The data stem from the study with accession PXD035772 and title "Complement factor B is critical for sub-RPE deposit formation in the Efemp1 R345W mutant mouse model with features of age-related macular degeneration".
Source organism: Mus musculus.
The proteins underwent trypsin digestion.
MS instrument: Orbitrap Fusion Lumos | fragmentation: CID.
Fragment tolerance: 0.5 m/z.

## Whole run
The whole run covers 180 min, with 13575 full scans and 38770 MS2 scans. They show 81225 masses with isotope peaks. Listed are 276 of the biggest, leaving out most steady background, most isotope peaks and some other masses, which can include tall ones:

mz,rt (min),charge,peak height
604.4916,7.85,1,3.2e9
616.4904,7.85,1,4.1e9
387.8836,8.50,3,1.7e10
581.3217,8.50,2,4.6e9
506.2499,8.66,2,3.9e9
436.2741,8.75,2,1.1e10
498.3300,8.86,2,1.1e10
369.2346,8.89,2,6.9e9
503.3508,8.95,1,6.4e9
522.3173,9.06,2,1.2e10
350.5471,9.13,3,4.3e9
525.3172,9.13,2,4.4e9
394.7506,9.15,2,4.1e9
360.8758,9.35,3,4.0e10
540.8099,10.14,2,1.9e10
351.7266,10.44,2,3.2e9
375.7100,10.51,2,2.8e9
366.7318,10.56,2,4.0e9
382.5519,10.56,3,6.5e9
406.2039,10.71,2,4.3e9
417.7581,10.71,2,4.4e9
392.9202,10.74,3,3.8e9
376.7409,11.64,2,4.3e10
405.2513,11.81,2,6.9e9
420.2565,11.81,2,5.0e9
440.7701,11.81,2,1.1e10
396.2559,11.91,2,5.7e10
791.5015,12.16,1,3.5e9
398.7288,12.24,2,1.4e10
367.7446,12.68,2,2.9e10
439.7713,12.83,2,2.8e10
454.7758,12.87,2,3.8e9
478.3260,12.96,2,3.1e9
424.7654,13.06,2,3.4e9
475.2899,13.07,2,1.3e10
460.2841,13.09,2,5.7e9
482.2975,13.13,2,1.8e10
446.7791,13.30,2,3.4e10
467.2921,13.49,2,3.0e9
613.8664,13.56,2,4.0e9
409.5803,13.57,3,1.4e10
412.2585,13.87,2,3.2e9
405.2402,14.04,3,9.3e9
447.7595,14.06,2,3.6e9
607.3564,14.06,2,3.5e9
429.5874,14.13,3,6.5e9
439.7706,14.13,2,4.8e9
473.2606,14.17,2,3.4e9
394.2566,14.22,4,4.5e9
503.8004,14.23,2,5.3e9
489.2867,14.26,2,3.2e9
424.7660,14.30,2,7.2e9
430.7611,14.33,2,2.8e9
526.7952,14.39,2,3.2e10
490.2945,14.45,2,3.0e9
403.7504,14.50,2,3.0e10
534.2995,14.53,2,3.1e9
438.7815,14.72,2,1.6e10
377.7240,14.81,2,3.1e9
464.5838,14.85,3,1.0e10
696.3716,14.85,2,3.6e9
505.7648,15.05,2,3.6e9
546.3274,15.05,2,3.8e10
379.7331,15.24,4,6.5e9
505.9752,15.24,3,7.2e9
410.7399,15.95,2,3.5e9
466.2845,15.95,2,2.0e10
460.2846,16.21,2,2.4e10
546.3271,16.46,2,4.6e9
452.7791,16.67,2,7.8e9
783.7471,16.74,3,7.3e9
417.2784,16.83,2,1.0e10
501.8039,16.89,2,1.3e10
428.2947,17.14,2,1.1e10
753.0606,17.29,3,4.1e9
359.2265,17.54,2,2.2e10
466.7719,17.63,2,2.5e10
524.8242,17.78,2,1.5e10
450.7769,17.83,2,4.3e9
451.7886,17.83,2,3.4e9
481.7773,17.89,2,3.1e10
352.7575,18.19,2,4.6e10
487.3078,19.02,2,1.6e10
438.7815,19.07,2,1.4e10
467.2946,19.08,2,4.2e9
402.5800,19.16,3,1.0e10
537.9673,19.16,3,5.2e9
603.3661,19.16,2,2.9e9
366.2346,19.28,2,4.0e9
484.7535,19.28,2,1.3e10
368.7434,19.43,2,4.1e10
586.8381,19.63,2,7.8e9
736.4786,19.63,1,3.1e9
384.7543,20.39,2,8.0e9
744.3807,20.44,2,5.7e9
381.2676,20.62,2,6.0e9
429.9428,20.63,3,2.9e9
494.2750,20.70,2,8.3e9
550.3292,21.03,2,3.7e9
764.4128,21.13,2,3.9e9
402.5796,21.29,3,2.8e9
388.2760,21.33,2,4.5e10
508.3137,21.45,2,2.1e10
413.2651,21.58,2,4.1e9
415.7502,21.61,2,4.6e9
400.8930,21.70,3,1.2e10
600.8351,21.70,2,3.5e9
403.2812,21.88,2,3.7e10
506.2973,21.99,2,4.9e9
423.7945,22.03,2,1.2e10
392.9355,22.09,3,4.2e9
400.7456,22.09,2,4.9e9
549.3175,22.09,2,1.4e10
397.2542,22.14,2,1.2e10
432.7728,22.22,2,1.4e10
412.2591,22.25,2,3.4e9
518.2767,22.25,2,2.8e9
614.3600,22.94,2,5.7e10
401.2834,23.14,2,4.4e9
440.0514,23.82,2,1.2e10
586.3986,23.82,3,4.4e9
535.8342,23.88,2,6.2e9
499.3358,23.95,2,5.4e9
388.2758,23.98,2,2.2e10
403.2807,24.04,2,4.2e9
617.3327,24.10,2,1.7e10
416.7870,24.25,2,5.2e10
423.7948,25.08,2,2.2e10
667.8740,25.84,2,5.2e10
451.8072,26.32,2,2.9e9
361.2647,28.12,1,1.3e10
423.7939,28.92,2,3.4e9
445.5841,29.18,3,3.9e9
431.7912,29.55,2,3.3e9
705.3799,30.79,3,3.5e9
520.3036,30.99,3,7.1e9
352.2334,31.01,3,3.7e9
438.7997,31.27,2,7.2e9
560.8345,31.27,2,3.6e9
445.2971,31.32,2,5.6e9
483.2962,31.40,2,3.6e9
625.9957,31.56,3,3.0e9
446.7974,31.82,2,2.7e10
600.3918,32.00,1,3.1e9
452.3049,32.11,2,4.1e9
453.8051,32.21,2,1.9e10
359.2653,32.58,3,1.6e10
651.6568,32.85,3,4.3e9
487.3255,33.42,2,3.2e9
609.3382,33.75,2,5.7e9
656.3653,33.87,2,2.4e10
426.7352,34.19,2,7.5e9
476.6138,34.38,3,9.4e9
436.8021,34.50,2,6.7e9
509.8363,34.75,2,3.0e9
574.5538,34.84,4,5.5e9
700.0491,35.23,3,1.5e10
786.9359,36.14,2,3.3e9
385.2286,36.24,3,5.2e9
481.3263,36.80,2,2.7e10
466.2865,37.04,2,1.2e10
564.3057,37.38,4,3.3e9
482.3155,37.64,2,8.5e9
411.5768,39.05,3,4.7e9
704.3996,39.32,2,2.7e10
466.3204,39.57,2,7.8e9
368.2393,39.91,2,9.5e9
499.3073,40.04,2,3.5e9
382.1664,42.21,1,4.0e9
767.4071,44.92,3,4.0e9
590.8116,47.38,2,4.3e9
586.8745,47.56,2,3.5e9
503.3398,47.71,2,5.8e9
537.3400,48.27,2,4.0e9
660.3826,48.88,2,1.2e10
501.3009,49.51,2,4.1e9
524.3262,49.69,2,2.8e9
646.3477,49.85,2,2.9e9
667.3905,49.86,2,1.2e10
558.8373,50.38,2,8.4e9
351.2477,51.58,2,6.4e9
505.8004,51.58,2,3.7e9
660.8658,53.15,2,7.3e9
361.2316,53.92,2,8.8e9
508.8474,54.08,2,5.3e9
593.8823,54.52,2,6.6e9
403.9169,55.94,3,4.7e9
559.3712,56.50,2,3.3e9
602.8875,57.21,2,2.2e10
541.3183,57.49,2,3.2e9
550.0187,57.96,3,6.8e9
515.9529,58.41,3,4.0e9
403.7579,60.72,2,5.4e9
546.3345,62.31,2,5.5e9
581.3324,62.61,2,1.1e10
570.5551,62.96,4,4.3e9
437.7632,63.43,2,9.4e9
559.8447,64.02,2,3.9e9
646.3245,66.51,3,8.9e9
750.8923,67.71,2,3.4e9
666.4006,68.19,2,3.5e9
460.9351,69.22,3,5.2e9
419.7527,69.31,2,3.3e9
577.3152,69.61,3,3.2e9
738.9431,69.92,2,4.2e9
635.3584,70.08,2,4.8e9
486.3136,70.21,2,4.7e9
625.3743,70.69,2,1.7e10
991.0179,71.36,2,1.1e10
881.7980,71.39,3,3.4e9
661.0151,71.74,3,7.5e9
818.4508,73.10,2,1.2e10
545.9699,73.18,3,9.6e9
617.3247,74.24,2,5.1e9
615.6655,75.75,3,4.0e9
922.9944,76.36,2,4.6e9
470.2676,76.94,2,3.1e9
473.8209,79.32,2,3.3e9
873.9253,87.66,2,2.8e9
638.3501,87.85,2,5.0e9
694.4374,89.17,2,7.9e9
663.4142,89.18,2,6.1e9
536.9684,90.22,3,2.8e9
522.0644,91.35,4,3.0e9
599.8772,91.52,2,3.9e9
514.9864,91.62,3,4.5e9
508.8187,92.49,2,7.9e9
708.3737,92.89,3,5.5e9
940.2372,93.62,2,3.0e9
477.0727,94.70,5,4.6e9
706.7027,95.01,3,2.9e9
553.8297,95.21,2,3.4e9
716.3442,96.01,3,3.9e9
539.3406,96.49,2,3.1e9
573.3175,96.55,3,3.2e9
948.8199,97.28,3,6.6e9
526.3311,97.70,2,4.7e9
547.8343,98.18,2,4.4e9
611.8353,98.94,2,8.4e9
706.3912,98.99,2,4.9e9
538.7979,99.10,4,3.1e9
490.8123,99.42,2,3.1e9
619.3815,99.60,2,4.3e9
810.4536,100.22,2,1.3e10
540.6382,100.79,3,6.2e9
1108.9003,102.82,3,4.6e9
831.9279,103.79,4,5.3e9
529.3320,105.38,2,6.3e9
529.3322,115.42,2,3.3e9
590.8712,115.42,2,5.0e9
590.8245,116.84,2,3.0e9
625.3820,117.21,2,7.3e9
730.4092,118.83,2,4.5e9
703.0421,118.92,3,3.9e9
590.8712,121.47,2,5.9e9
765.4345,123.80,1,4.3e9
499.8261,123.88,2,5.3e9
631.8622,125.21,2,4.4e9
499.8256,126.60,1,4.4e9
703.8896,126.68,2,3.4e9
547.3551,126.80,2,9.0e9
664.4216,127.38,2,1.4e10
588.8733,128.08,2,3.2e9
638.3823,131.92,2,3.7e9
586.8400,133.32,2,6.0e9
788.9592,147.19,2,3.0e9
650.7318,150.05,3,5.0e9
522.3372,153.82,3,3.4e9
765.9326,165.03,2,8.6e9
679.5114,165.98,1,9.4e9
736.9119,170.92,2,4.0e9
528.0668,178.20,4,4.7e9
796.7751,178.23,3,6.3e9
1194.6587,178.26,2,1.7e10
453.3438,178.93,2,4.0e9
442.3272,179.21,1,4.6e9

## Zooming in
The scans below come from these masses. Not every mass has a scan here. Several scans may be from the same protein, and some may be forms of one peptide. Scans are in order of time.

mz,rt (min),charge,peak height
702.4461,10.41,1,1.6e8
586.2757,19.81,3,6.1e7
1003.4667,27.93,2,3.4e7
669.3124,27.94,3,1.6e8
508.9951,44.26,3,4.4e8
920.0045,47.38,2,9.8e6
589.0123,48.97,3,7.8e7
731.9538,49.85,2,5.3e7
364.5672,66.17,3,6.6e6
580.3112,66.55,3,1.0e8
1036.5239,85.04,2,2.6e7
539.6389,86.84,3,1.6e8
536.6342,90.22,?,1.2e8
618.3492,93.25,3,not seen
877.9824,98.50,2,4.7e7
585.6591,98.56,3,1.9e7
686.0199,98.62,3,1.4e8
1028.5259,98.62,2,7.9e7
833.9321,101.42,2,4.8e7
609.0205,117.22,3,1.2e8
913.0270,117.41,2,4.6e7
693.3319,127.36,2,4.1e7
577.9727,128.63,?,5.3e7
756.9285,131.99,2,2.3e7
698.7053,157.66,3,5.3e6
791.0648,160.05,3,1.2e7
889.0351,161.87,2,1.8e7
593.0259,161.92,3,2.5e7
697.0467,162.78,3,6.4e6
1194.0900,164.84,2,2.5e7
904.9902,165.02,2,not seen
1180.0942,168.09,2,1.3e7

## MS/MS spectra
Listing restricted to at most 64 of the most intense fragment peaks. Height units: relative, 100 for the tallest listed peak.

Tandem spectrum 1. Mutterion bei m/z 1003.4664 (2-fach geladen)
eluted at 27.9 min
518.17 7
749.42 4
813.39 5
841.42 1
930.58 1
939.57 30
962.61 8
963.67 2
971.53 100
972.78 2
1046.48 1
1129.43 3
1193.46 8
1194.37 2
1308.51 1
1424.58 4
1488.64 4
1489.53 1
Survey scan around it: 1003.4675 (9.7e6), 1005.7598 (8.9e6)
Top candidate: [TMT6plex]-HM[Oxidation]ALDM[Oxidation]GNEIDTQNR (strong, 90%)
Protein: Synaptosomal-associated protein 25 (Snap25, P60879)
Peak annotations:
y10	1193.46
y4	518.17
b5	813.39
b11	1488.64
y10 M+1	1194.37
y11	1308.51
y9	1046.48
b11 M+1	1489.53

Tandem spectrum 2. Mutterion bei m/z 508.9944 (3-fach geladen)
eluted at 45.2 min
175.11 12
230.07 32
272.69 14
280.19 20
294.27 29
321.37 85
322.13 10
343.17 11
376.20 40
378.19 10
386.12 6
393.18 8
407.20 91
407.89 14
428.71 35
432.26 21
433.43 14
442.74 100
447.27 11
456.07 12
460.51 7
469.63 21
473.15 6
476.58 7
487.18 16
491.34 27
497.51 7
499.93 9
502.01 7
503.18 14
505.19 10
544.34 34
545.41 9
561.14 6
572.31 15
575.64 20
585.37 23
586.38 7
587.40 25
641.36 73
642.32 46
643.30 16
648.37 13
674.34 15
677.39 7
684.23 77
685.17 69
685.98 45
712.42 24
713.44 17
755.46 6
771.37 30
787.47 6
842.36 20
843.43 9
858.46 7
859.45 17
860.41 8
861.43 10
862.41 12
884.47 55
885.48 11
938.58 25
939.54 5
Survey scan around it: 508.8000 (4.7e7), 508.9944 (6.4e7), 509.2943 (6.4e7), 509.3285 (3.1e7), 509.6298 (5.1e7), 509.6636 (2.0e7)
Top candidate: [TMT6plex]-K[TMT6plex]PEAPPAK[TMT6plex] (very strong, 99%)
Protein: Titin (Ttn, A2ASS6)
Peak annotations:
b4++	442.74
b3++	407.20
y4++	321.37
y4	641.36
b4	884.47
y1	376.20
y3	544.34
b1++	294.27
b5++	491.34
b1	587.40
y7	938.58
y5	712.42
y7++	469.63
b7++	575.64
prec-H2O+++	503.18
y3++	272.69
b4 M+1	885.48
y2	447.27
y3 M+1	545.41
y7 M+1	939.54

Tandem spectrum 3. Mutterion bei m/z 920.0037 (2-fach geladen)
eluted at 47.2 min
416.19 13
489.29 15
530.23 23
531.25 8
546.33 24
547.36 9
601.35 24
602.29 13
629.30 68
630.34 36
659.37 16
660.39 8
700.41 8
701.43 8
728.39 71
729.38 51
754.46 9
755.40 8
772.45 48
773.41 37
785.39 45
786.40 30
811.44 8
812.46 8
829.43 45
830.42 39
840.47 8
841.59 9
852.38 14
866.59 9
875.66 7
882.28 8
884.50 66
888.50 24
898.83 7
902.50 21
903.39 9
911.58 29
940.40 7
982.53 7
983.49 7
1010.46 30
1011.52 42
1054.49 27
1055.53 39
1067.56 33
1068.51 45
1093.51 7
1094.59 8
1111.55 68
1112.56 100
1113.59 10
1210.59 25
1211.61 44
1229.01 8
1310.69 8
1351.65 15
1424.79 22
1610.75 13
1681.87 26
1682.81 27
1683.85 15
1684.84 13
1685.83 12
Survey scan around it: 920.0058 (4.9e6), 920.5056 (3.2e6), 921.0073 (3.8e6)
Top candidate: [TMT6plex]-GEGGVVGPQGP[Oxidation]P[Oxidation]GP[Oxidation]K[TMT6plex] (strong, 90%)
Protein: Collagen alpha-1(VIII) chain (Col8a1, Q00780)
Peak annotations:
b6	728.39
y9	1111.55
b5	629.30
y5	772.45
b7	785.39
y6	829.43
b5 M+1	630.34
b10	1067.56
b9	1010.46
y8	1054.49
y10	1210.59
a5	601.35
y3	546.33
b4	530.23
y4	659.37
y2	489.29
b2	416.19
y5-H2O	754.46
y3 M+1	547.36
y6-H2O	811.44
y4 M+1	660.39
y9-NH3	1094.59
b4 M+1	531.25
a6	700.41
y9-H2O	1093.51
y7-NH3	940.40
a9	982.53

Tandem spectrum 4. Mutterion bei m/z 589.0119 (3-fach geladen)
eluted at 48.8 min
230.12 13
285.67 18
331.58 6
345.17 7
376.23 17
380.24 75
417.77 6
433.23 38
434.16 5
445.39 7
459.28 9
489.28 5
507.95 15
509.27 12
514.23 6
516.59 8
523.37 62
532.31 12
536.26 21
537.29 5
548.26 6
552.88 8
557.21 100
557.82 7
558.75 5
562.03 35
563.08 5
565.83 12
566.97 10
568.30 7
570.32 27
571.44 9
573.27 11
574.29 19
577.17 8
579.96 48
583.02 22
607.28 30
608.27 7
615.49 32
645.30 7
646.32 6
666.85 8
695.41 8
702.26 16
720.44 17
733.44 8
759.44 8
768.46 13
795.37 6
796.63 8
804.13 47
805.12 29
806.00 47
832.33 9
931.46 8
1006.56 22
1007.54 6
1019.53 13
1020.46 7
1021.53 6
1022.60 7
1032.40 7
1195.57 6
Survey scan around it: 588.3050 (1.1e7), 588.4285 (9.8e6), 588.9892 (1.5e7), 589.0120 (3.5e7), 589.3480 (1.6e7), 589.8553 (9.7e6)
Top candidate: [TMT6plex]-K[TMT6plex]GDGTQLAC[Carbamidomethyl]K[TMT6plex] (very strong, 99%)
Protein: Titin (Ttn, A2ASS6)
Peak annotations:
b3++	380.24
b6++	523.37
b7++	579.96
b8++	615.49
y3	607.28
prec-H2O+++	583.02
y7	1006.56
y2	536.26
y1	376.23
y4	720.44
b5++	459.28
y6-H2O	931.46
b3	759.44
b9++	695.41
y3 M+1	608.27
b6-H2O++	514.23
y7 M+1	1007.54
y2 M+1	537.29

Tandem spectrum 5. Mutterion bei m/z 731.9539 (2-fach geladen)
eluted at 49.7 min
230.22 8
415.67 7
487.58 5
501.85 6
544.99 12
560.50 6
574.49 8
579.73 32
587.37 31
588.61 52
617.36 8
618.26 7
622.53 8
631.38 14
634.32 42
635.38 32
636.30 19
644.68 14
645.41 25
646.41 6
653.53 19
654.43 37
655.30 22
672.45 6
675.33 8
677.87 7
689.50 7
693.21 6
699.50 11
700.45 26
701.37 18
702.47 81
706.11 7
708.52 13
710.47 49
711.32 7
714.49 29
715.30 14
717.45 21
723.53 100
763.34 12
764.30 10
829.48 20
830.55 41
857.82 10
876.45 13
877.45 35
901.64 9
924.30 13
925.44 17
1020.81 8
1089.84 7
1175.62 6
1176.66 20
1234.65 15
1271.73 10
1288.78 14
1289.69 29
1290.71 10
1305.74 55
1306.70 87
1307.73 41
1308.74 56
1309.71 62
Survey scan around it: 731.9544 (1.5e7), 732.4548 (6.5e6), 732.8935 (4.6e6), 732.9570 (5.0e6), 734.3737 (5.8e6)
Top candidate: [TMT6plex]-K[TMT6plex]IEATSSLR (very strong, 99%)
Protein: Titin (Ttn, A2ASS6)
Peak annotations:
b7++	588.61
y6	634.32
b1	587.37
b2	700.45
b3	829.48
b8	1288.78
y8	876.45
y7	763.34
b6++	544.99
b8-NH3	1271.73
y6-NH3	617.36
b7	1175.62
a2	672.45

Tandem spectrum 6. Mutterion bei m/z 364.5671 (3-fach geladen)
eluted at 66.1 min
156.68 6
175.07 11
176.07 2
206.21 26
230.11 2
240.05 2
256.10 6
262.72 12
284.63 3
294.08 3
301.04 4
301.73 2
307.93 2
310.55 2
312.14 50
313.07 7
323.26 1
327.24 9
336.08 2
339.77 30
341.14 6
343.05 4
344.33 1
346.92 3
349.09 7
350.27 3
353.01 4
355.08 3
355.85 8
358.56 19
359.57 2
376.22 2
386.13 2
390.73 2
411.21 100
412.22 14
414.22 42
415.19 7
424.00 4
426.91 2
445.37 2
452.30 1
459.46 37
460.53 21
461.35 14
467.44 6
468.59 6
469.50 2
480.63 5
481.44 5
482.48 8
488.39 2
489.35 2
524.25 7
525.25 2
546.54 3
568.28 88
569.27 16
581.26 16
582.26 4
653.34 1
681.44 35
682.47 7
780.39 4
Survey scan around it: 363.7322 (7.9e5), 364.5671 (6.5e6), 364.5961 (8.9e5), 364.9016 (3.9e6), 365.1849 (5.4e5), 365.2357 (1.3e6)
Top candidate: [TMT6plex]-ALPGIVHR (very strong, 99%)
Protein: RNA-splicing ligase RtcB homolog (Rtcb, Q99LF4)
Peak annotations:
y3	411.21
b4	568.28
y2	312.14
b2	414.22
b7++	459.46
b5	681.44
y6++	339.77
y3++	206.21
prec-H2O+++	358.56
b4 M+1	569.27
y5	581.26
y3 M+1	412.22
y4++	262.72
y1	175.07
b5 M+1	682.47
y4	524.25
b2 M+1	415.19
b5++	341.14
y5 M+1	582.26
b6	780.39
y2-H2O	294.08
b4++	284.63
y4 M+1	525.25

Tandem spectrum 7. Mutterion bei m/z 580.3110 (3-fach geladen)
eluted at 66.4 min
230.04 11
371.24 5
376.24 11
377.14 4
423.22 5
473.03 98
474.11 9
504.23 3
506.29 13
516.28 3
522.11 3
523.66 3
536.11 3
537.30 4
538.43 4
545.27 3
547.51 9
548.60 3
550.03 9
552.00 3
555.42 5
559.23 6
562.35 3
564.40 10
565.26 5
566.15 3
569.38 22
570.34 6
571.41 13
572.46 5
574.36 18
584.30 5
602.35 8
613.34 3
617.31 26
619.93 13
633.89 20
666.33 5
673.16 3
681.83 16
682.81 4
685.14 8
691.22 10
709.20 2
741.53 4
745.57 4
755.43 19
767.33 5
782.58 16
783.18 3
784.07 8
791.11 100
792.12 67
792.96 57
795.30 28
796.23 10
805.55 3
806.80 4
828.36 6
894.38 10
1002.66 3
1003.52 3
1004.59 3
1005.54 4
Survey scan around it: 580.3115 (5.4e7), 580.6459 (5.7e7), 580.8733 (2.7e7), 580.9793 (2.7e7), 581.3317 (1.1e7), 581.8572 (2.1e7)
Top candidate: [TMT6plex]-FEC[Carbamidomethyl]EVSREPK[TMT6plex] (very strong, 99%)
Protein: Titin (Ttn, A2ASS6)
Peak annotations:
y6++	473.03
b4	795.30
y8++	617.31
b7++	569.38
b8++	633.89
prec-H2O+++	574.36
y9++	681.83
b2	506.29
y1	376.24
b5	894.38
b4 M+1	796.23
y3	602.35
a4	767.33
y3-H2O	584.30
b3	666.33
y5++	423.22
y7++	537.30

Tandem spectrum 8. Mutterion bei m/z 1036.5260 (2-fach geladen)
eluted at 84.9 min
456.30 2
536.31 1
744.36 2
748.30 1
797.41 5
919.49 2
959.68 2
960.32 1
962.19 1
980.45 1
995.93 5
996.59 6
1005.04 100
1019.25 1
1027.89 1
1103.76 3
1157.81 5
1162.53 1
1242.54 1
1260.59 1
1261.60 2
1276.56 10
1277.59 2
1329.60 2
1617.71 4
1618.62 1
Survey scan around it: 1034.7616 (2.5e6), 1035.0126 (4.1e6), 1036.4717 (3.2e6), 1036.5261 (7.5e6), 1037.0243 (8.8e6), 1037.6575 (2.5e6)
Top candidate: [TMT6plex]-ETNGLSGSSVVM[Oxidation]EC[Carbamidomethyl]K[TMT6plex] (weak, 60%)
Protein: Titin (Ttn, A2ASS6), if the peptide is right
Peak annotations:
b5	744.36
b11	1260.59
y2	536.31

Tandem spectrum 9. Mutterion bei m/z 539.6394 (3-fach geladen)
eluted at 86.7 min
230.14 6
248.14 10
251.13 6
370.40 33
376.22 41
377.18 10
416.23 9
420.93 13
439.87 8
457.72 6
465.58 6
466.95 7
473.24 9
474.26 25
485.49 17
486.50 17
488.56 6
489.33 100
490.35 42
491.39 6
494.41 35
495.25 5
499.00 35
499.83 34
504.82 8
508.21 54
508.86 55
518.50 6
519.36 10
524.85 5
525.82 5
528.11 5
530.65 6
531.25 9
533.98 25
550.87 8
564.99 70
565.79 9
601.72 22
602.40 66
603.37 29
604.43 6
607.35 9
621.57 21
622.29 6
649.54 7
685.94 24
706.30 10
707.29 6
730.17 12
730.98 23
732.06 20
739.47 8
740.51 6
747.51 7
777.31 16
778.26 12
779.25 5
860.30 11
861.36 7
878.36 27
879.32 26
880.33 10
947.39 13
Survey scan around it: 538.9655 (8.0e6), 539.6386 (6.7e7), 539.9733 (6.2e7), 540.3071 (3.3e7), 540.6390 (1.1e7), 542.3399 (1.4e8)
Top candidate: [TMT6plex]-C[Carbamidomethyl]GC[Carbamidomethyl]VATHLLK[TMT6plex] (very strong, 99%)
Protein: Titin (Ttn, A2ASS6)
Peak annotations:
y2	489.33
b8++	564.99
y3	602.40
b7++	508.21
y2 M+1	490.35
y1	376.22
y4++	370.40
y3 M+1	603.37
b6	878.36
prec-H2O+++	533.98
b9++	621.57
b5	777.31
y5++	420.93
y1 M+1	377.18
b4	706.30
b3	607.35
y4	739.47
b6++	439.87

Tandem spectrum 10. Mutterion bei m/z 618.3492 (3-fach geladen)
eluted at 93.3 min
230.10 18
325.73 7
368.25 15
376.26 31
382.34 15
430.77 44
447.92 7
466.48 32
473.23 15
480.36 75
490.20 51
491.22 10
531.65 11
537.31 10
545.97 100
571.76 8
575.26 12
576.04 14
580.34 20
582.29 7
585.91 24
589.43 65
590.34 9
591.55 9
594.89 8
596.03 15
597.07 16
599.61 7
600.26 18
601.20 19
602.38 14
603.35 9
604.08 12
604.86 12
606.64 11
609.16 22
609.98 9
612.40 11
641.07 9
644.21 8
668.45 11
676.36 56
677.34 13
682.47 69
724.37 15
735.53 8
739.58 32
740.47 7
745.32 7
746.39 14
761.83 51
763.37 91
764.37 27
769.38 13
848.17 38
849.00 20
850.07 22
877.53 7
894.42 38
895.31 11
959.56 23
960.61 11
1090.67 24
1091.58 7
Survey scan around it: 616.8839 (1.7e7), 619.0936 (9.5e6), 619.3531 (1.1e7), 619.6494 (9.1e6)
Top candidate: [TMT6plex]-RTYIPVMSGENK[TMT6plex] (very strong, 99%)
Protein: Titin (Ttn, A2ASS6)
Peak annotations:
b7++ or y8++	545.97
y5	763.37
b6++	480.36
b10++	682.47
b8++	589.43
y4	676.36
y2	490.20
b5++	430.77
y6	894.42
b11++	739.58
y1	376.26
y5 M+1	764.37
b7 or y8	1090.67
b6	959.56
b8-H2O++	580.34
b4++ or y5++	382.34
y2-NH3	473.23
b4-NH3 or y5-NH3	746.39
y4 M+1	677.34
y6 M+1	895.31
b6 M+1	960.61
prec-H2O+++	612.40
y2 M+1	491.22
a4	735.53
y6-NH3	877.53
b3++	325.73
y6++	447.92

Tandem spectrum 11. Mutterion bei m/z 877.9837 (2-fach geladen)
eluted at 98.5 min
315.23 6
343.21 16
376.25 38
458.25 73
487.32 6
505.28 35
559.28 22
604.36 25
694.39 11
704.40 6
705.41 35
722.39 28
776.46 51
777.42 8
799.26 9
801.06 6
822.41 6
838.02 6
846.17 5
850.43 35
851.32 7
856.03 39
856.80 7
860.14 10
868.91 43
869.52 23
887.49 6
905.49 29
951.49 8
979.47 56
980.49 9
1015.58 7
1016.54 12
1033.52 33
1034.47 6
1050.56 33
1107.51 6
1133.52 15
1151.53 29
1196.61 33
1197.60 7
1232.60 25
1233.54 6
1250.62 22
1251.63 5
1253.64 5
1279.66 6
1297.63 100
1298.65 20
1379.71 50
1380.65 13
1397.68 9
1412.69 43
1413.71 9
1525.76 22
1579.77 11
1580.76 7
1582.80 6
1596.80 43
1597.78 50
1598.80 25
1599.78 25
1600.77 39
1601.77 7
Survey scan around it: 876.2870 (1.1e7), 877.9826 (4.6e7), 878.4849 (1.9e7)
Top candidate: [TMT6plex]-LDTYQEATVEK[TMT6plex] (very strong, 99%)
Protein: Titin (Ttn, A2ASS6)
Peak annotations:
y9	1297.63
b2	458.25
b6	979.47
y5	776.46
b10	1379.71
y10	1412.69
prec-H2O++	868.91
y1	376.25
b5	850.43
y4	705.41
y2	505.28
y7	1033.52
y8	1196.61
b7	1050.56
b8	1151.53
y6	905.49
b4	722.39
y3	604.36
b9-H2O	1232.60
b9	1250.62
b3	559.28
y9 M+1	1298.65
b1	343.21
b8-H2O	1133.52
b10 M+1	1380.65
y7-NH3	1016.54
a4	694.39
b6 M+1	980.49
y10 M+1	1413.71
y5 M+1	777.42
a6	951.49
y8 M+1	1197.60
b5 M+1	851.32
y7-H2O	1015.58
b4-H2O	704.40
a5	822.41
a1	315.23
y9-H2O	1279.66
y6-H2O	887.49
y7 M+1	1034.47
y2-H2O	487.32
b9 M+1	1251.63

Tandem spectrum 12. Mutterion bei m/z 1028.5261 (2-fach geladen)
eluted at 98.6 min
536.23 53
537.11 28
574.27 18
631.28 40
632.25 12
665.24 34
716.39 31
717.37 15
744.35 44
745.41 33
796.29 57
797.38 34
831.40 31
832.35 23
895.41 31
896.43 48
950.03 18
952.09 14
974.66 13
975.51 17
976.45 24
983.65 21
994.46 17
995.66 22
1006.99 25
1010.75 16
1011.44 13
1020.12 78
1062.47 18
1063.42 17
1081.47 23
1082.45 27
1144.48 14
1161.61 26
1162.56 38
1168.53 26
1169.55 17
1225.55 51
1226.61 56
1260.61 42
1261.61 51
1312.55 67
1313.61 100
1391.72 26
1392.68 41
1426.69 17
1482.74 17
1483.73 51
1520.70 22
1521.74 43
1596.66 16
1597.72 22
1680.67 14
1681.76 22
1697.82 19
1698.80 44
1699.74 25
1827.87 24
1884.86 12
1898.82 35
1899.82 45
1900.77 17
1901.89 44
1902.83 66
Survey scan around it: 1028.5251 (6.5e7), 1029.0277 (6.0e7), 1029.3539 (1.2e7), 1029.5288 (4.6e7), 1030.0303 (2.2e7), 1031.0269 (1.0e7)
Top candidate: [TMT6plex]-ETNGLSGSSVVMEC[Carbamidomethyl]K[TMT6plex] (very strong, 99%)
Protein: Titin (Ttn, A2ASS6)
Peak annotations:
y10	1312.55
y4	796.29
y2	536.23
y9	1225.55
b5	744.35
b11	1260.61
b4	631.28
y4 M+1	797.38
y3	665.24
b6	831.40
y5	895.41
a5	716.39
b10	1161.61
y8	1168.53
b12	1391.72
y6-H2O	976.45
y7	1081.47
b13	1520.70
y14	1697.82
b9	1062.47
b3	574.27
y8 M+1	1169.55
y6	994.46
b8	975.51
y12	1482.74
y13	1596.66
b10-NH3	1144.48
b14	1680.67
b4 M+1	632.25

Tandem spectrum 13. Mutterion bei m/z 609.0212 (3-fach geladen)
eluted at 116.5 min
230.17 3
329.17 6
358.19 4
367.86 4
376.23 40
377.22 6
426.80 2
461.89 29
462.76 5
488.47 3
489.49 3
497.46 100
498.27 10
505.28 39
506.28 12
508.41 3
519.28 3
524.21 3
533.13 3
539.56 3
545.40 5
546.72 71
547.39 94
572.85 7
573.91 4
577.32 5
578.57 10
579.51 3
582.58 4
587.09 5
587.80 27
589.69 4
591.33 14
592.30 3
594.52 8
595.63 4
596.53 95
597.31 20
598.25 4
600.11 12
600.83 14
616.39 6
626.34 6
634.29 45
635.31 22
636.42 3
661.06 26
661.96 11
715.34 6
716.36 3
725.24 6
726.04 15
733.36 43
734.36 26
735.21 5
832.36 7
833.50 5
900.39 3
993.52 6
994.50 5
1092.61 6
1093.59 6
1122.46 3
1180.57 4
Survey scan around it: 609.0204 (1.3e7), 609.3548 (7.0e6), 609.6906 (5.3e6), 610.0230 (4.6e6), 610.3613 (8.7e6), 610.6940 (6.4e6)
Top candidate: [TMT6plex]-VPEAPQAAVVEEK[TMT6plex] (very strong, 99%)
Protein: Titin (Ttn, A2ASS6)
Peak annotations:
b8++	497.46
b10++	596.53
b9++	546.72
y3	634.29
y4	733.36
y1	376.23
y2	505.28
b7++	461.89
b10-H2O++ or b10-NH3++	587.80
b11++	661.06
y4 M+1	734.36
y3 M+1	635.31
y9-H2O++	591.33
y9++	600.83
y2 M+1	506.28
y5	832.36
y4-H2O	715.34
b4	626.34
y3-H2O	616.39
b8	993.52
b9	1092.61
b1	329.17
y1 M+1	377.22
b8 M+1	994.50

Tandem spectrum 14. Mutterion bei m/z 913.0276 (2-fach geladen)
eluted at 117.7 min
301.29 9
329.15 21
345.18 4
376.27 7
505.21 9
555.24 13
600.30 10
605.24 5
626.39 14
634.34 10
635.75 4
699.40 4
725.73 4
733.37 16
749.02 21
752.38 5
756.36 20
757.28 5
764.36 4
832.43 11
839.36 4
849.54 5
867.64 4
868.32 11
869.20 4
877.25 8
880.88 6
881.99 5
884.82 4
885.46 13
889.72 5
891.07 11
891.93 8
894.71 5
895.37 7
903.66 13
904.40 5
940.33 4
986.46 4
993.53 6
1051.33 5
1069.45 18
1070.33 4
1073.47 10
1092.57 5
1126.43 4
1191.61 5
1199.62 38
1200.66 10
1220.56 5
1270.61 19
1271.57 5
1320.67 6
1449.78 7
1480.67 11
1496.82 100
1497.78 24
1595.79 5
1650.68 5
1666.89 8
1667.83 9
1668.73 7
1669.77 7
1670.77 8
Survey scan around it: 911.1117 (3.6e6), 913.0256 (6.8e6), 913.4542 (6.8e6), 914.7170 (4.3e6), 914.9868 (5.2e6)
The same neutral mass as scan 13, at another charge. The peaks in common include that scan's b4, b8, b9, y1, y2, y3, y4 and y5.
Top candidate: [TMT6plex]-VPEAPQAAVVEEK[TMT6plex] (very strong, 99%)
Protein: Titin (Ttn, A2ASS6)
Peak annotations:
y12	1496.82
y9	1199.62
y12 M+1	1497.78
y12++	749.02
b1	329.15
y10	1270.61
y4	733.37
b4	626.39
b3	555.24
y6-H2O	885.46
y5	832.43
y9++	600.30
y9 M+1	1200.66
y3	634.34
a1	301.29
y2	505.21
b12	1449.78
y1	376.27
b8	993.53
b11	1320.67
b7-H2O	904.40
y10 M+1	1271.57
b9	1092.57
b10	1191.61
y10++	635.75

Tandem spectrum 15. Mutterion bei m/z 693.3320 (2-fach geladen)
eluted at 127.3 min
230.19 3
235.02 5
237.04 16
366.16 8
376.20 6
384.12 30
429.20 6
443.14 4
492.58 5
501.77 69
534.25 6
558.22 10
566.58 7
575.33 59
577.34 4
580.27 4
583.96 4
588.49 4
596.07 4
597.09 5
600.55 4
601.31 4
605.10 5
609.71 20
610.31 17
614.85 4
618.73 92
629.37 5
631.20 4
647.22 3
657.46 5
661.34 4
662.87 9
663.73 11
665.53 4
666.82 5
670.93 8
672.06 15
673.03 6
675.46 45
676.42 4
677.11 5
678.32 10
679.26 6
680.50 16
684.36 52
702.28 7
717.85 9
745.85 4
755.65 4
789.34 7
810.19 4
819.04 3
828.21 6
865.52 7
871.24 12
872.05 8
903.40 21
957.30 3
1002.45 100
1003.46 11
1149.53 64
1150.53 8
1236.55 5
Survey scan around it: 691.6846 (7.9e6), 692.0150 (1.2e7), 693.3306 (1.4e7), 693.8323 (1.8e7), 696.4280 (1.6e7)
Top candidate: [TMT6plex]-AGAEGSSNVFSM (very strong, 99%)
Protein: Myosin regulatory light chain 11 (Myl11, P97457)
Peak annotations:
b9	1002.45
b10	1149.53
y3	384.12
b8	903.40
y2	237.04
b9 M+1	1003.46
b4	558.22
b10 M+1	1150.53
y3-H2O	366.16
b6	702.28
b7	789.34
b3	429.20
b11	1236.55
y5-NH3	580.27
y9	957.30

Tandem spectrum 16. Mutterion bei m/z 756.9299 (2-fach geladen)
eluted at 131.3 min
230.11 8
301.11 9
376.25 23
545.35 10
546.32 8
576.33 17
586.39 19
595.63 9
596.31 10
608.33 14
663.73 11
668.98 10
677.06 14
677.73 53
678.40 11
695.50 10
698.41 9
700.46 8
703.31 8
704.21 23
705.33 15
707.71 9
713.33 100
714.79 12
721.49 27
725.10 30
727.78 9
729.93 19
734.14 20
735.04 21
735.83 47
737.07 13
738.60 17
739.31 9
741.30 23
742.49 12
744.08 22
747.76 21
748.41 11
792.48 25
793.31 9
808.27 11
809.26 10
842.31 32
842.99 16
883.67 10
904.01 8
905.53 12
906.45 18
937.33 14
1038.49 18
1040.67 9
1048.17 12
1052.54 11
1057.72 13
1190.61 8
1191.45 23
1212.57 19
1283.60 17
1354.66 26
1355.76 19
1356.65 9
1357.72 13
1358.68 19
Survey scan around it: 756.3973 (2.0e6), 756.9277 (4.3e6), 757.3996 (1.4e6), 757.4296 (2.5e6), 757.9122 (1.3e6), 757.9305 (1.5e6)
Top candidate: [TMT6plex]-AC[Carbamidomethyl]FLSETVK[TMT6plex] (very strong, 99%)
Protein: L-2-hydroxyglutarate dehydrogenase, mitochondrial (L2hgdh, Q91YP0)
Peak annotations:
b4	721.49
y5	792.48
y1	376.25
prec-H2O++	747.76
y8	1212.57
b7	1038.49
y3	576.33
b3	608.33
b6	937.33
y6	905.53
b5	808.27
y7	1052.54
b1	301.11
y5 M+1	793.31
b4-H2O	703.31

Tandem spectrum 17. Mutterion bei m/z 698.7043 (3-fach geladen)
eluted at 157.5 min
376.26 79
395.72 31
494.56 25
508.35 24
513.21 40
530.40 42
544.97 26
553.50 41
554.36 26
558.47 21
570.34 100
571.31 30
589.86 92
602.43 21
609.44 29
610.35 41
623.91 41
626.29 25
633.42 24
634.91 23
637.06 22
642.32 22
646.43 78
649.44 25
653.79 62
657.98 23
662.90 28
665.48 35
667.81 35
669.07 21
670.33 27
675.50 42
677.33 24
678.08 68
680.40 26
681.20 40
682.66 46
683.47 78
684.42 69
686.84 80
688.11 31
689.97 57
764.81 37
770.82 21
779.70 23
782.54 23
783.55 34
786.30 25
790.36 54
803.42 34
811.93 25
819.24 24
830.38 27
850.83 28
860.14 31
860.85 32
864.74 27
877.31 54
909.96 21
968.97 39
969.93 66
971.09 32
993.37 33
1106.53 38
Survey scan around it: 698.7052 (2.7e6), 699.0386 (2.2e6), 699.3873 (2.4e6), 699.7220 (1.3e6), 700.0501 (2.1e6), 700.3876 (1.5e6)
Top candidate: [TMT6plex]-QGDTGDW[Trp->Kynurenin]IGTFLGHK[TMT6plex] (strong, 90%)
Protein: Serine-threonine kinase receptor-associated protein (Strap, Q9Z1Z2)
Peak annotations:
y3	570.34
y1	376.26
y9++	646.43
y4	683.47
b3	530.40
b10-H2O++	623.91
y2 or b3-NH3	513.21
b8	1106.53
b6	803.42
b7	993.37
b14++	860.14
y3 M+1	571.31
y5	830.38
b5-H2O	670.33
b8-H2O++	544.97
b6-NH3	786.30
b13-H2O++	782.54

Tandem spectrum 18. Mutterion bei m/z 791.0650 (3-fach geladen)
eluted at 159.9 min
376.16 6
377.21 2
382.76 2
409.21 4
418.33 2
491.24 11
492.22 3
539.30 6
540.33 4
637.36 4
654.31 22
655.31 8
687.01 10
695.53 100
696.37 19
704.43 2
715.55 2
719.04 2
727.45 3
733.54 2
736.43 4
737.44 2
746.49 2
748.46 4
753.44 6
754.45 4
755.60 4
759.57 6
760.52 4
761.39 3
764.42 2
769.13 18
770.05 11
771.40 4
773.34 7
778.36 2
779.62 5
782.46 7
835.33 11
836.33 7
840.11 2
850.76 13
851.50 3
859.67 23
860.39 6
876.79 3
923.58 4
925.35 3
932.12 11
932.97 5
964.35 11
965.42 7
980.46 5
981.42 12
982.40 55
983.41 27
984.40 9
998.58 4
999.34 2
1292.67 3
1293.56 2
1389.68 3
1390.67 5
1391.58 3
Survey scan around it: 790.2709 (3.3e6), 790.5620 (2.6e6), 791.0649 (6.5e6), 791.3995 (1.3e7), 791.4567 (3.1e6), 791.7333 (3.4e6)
Top candidate: [TMT6plex]-NMW[Dioxidation]AAFPPDVGGNVDYK[TMT6plex] (weak, 60%); else [TMT6plex]-NM[Dioxidation]WAAFPPDVGGNVDYK[TMT6plex] (very weak, 30%)
Protein: Myosin regulatory light chain 11 (Myl11, P97457)
Peak annotations under the best match:
y11++	695.53
b6	982.40
b6 M+1	983.41
b14++	859.67
y3	654.31
y12++	769.13
b14-H2O++ or b14-NH3++	850.76
y7	981.42
b6-H2O or y7-NH3	964.35
b5	835.33
y7++	491.24
b10-H2O++ or y11-NH3++	687.01
y3 M+1	655.31
b5 M+1	836.33
y2	539.30
y4	753.44
y1	376.16
b10	1390.67
b16++	998.58
y4 M+1	754.45
y11	1389.68
b10 M+1	1391.58
y10	1292.67
y14++	840.11
b4	764.42
y10 M+1	1293.56

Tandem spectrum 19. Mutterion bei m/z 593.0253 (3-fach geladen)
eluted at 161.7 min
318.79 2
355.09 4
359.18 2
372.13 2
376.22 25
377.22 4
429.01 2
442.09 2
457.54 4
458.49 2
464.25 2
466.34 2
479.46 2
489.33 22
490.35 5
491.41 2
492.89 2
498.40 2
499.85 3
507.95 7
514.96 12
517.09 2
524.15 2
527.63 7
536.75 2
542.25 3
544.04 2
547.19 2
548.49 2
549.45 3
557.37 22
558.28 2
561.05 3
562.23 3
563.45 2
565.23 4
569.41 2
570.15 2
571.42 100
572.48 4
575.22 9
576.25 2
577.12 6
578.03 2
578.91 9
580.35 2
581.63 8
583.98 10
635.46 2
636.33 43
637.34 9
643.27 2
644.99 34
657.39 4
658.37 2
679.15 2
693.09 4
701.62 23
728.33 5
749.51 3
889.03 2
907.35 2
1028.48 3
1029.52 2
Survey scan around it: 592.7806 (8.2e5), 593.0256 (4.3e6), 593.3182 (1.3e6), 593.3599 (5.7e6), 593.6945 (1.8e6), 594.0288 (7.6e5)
Top candidate: [TMT6plex]-TQVVAGENIFIK[TMT6plex] (very strong, 99%)
Protein: Stefin-1 (Stfa1, P35175)
Peak annotations:
b9++	571.42
y3	636.33
b10++	644.99
y1	376.22
b11++	701.62
y2	489.33
b8++	514.96
y3 M+1	637.34
b5	728.33
y2 M+1	490.35
y1 M+1	377.22
b4	657.39
b8	1028.48
y4	749.51
b8 M+1	1029.52

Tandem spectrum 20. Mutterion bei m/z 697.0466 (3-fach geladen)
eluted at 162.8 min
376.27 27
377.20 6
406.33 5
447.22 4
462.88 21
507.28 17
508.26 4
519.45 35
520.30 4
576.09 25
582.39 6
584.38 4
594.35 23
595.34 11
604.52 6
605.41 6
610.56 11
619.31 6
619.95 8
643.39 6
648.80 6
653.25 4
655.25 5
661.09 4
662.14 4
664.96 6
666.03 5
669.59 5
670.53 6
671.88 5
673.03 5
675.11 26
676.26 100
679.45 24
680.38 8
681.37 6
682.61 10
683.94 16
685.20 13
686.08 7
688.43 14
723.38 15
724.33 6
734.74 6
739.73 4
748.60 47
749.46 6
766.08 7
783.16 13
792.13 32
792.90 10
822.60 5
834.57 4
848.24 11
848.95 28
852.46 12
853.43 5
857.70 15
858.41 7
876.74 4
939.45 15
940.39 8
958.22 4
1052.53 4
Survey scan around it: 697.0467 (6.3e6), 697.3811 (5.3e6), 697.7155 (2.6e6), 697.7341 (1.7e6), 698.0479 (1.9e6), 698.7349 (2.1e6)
Top candidate: [TMT6plex]-DSHELLLLSEESMK[TMT6plex] (very strong, 99%)
Protein: Neutrophil cytosol factor 2 (Ncf2, O70145)
Peak annotations:
b11++	748.60
b7++	519.45
b12++	792.13
y1	376.27
b10-H2O++	675.11
b8++	576.09
y3	594.35
b6++	462.88
y2	507.28
b10++	683.94
b13++	857.70
y4	723.38
y6	939.45
y5	852.46
b9-H2O++	610.56
y3 M+1	595.34
y6 M+1	940.39
y1 M+1	377.20
b9++	619.31
y4 M+1	724.33
y5 M+1	853.43
y2 M+1	508.26
y7	1052.53

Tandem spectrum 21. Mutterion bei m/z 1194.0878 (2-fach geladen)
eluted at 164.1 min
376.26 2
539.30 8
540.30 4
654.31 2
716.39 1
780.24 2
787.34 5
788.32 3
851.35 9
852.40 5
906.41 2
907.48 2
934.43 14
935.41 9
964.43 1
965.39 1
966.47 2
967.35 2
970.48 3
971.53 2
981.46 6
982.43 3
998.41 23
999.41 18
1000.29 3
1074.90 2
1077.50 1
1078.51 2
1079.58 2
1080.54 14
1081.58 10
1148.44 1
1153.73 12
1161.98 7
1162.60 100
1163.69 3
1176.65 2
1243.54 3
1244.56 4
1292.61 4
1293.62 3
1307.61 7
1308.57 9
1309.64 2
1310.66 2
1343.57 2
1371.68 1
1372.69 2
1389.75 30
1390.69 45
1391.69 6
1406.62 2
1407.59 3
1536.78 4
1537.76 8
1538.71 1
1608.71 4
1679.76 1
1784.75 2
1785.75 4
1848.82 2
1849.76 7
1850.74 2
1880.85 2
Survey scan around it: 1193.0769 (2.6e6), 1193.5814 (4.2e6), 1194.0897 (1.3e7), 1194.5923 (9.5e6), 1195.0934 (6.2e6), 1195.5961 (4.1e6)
Top candidate: [TMT6plex]-NM[Oxidation]W[Dioxidation]AAFPPDVGGNVDYK[TMT6plex] (strong, 85%)
Protein: Myosin regulatory light chain 11 (Myl11, P97457)
Peak annotations:
y11	1389.75
b6	998.41
b6 M+1	999.41
y8	1080.54
y8 M+1	1081.58
b5	851.35
y2	539.30
b9	1307.61
b5 M+1	852.40
y12	1536.78
y10	1292.61
a6	970.48
y10 M+1	1293.62
y11-NH3	1372.69
y3	654.31
b15	1848.82
b10	1406.62
y1	376.26
y11-H2O	1371.68
b7-H2O	1077.50

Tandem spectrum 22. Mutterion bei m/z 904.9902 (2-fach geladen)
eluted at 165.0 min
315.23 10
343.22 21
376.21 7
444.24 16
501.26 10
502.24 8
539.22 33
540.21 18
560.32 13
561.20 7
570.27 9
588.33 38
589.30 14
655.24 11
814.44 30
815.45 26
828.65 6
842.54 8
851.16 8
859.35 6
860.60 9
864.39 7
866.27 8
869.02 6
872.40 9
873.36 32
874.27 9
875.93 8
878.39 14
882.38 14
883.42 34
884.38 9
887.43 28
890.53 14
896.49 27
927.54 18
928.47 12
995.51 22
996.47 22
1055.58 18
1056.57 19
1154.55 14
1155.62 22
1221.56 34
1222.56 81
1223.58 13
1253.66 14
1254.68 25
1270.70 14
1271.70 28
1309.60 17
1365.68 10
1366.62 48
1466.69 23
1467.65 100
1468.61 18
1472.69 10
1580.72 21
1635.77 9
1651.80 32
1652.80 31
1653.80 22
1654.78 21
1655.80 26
Top candidate: [TMT6plex]-ITGSPEIQVVW[Dioxidation]YR (strong, 85%)
Protein: Titin (Ttn, A2ASS6)
Peak annotations:
b4	588.33
y9	1221.56
y3-NH3	539.22
b6	814.44
y12	1466.69
y7	995.51
b1	343.22
b8	1055.58
b7	927.54
b2	444.24
b4 M+1	589.30
b9	1154.55
y6	882.38
b10	1253.66
a4	560.32
b7 M+1	928.47
y4	655.24
a1	315.23
y11	1365.68
b3	501.26
b4-H2O	570.27
y6-H2O	864.39

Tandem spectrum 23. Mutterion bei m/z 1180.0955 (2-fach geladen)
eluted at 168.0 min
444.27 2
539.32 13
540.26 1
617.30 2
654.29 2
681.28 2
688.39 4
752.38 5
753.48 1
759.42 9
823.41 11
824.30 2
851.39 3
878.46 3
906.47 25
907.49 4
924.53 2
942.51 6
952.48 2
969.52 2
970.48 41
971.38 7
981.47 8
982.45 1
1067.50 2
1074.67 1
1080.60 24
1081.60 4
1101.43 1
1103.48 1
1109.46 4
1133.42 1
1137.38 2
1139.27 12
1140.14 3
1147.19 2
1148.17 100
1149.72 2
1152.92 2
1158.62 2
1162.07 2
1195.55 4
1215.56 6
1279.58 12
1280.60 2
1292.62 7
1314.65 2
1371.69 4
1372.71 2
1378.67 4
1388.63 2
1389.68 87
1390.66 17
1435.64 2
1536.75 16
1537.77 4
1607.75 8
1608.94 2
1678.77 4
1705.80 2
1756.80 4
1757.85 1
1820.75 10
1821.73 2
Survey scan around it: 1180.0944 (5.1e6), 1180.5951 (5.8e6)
Relative to scan 21, this peptide measures about 27.98 Da lighter. The peaks in common include that scan's y2, y3, y8, y10, y11 and y12. Shifted by that mass: scan 21's b5 to 823.41, b6 to 970.48, b9 to 1279.58, b10 to 1378.67, b15 to 1820.75.
Top candidate: [TMT6plex]-NM[Oxidation]W[Trp->Kynurenin]AAFPPDVGGNVDYK[TMT6plex] (strong, 90%)
Protein: Myosin regulatory light chain 11 (Myl11, P97457)
Peak annotations:
y11	1389.68
b6	970.48
y6-H2O	906.47
y8	1080.60
y11 M+1	1390.66
y12	1536.75
y2	539.32
b9	1279.58
b5	823.41
b15	1820.75
y7	981.47
y13	1607.75
b6 M+1	971.38
y10	1292.62
a6	942.51
b4	752.38
y9	1195.55
b10	1378.67
y11-H2O	1371.69
y12 M+1	1537.77
y14	1678.77
y8 M+1	1081.60
b9 M+1	1280.60
y6	924.53
b15 M+1	1821.73
y3	654.29
y13 M+1	1608.94
b5 M+1	824.30
b3	681.28
b11	1435.64
b7	1067.50
b6-H2O	952.48
b14	1705.80
y7 M+1	982.45
y2 M+1	540.26

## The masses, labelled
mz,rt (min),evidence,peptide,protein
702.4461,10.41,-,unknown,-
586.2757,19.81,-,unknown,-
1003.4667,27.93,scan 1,[TMT6plex]-HM[Oxidation]ALDM[Oxidation]GNEIDTQNR,Snap25
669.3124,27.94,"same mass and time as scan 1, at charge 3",[TMT6plex]-HM[Oxidation]ALDM[Oxidation]GNEIDTQNR,Snap25
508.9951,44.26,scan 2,[TMT6plex]-K[TMT6plex]PEAPPAK[TMT6plex],Ttn
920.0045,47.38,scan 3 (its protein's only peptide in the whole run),[TMT6plex]-GEGGVVGPQGP[Oxidation]P[Oxidation]GP[Oxidation]K[TMT6plex],Col8a1 (rests on one peptide)
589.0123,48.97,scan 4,[TMT6plex]-K[TMT6plex]GDGTQLAC[Carbamidomethyl]K[TMT6plex],Ttn
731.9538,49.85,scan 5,[TMT6plex]-K[TMT6plex]IEATSSLR,Ttn
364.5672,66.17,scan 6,[TMT6plex]-ALPGIVHR,Rtcb
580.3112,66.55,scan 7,[TMT6plex]-FEC[Carbamidomethyl]EVSREPK[TMT6plex],Ttn
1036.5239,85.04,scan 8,[TMT6plex]-ETNGLSGSSVVM[Oxidation]EC[Carbamidomethyl]K[TMT6plex] (uncertain),"Ttn, if the peptide is right"
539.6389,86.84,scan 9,[TMT6plex]-C[Carbamidomethyl]GC[Carbamidomethyl]VATHLLK[TMT6plex],Ttn
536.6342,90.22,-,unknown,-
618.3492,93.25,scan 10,[TMT6plex]-RTYIPVMSGENK[TMT6plex],Ttn
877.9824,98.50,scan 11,[TMT6plex]-LDTYQEATVEK[TMT6plex],Ttn
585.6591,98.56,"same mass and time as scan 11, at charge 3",[TMT6plex]-LDTYQEATVEK[TMT6plex],Ttn
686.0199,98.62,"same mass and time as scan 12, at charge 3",[TMT6plex]-ETNGLSGSSVVMEC[Carbamidomethyl]K[TMT6plex],Ttn
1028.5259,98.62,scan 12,[TMT6plex]-ETNGLSGSSVVMEC[Carbamidomethyl]K[TMT6plex],Ttn
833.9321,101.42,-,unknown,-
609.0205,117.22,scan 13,[TMT6plex]-VPEAPQAAVVEEK[TMT6plex],Ttn
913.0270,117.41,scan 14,[TMT6plex]-VPEAPQAAVVEEK[TMT6plex],Ttn
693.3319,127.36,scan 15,[TMT6plex]-AGAEGSSNVFSM,Myl11
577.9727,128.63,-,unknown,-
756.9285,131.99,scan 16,[TMT6plex]-AC[Carbamidomethyl]FLSETVK[TMT6plex],L2hgdh
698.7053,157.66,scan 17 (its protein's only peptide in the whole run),[TMT6plex]-QGDTGDW[Trp->Kynurenin]IGTFLGHK[TMT6plex],Strap (rests on one peptide)
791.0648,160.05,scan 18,[TMT6plex]-NMW[Dioxidation]AAFPPDVGGNVDYK[TMT6plex] (site uncertain),Myl11
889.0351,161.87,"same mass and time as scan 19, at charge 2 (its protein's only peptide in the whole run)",[TMT6plex]-TQVVAGENIFIK[TMT6plex],Stfa1 (rests on one peptide)
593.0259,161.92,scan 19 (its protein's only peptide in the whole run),[TMT6plex]-TQVVAGENIFIK[TMT6plex],Stfa1 (rests on one peptide)
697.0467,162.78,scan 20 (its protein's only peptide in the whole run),[TMT6plex]-DSHELLLLSEESMK[TMT6plex],Ncf2 (rests on one peptide)
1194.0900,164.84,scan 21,[TMT6plex]-NM[Oxidation]W[Dioxidation]AAFPPDVGGNVDYK[TMT6plex],Myl11
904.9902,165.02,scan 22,[TMT6plex]-ITGSPEIQVVW[Dioxidation]YR,Ttn
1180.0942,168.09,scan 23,[TMT6plex]-NM[Oxidation]W[Trp->Kynurenin]AAFPPDVGGNVDYK[TMT6plex],Myl11

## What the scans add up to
- Scans 2, 4, 5, 7, 9, 10, 11, 12, 13, 14 and 22: 10 peptides of Titin (Ttn, A2ASS6). These scans cover residues 4800-4809, 5201-5210, 5379-5387, 6335-6347, 8578-8592, 11621-11631, 11779-11786, 11900-11912, 13648-13657 and 16313-16324 of its 35213 residues. Scan 8 may belong here too.
- Scans 15, 18, 21 and 23: 2 peptides of Myosin regulatory light chain 11 (Myl11, P97457). These scans cover residues 10-21 and 138-154 of its 169 residues.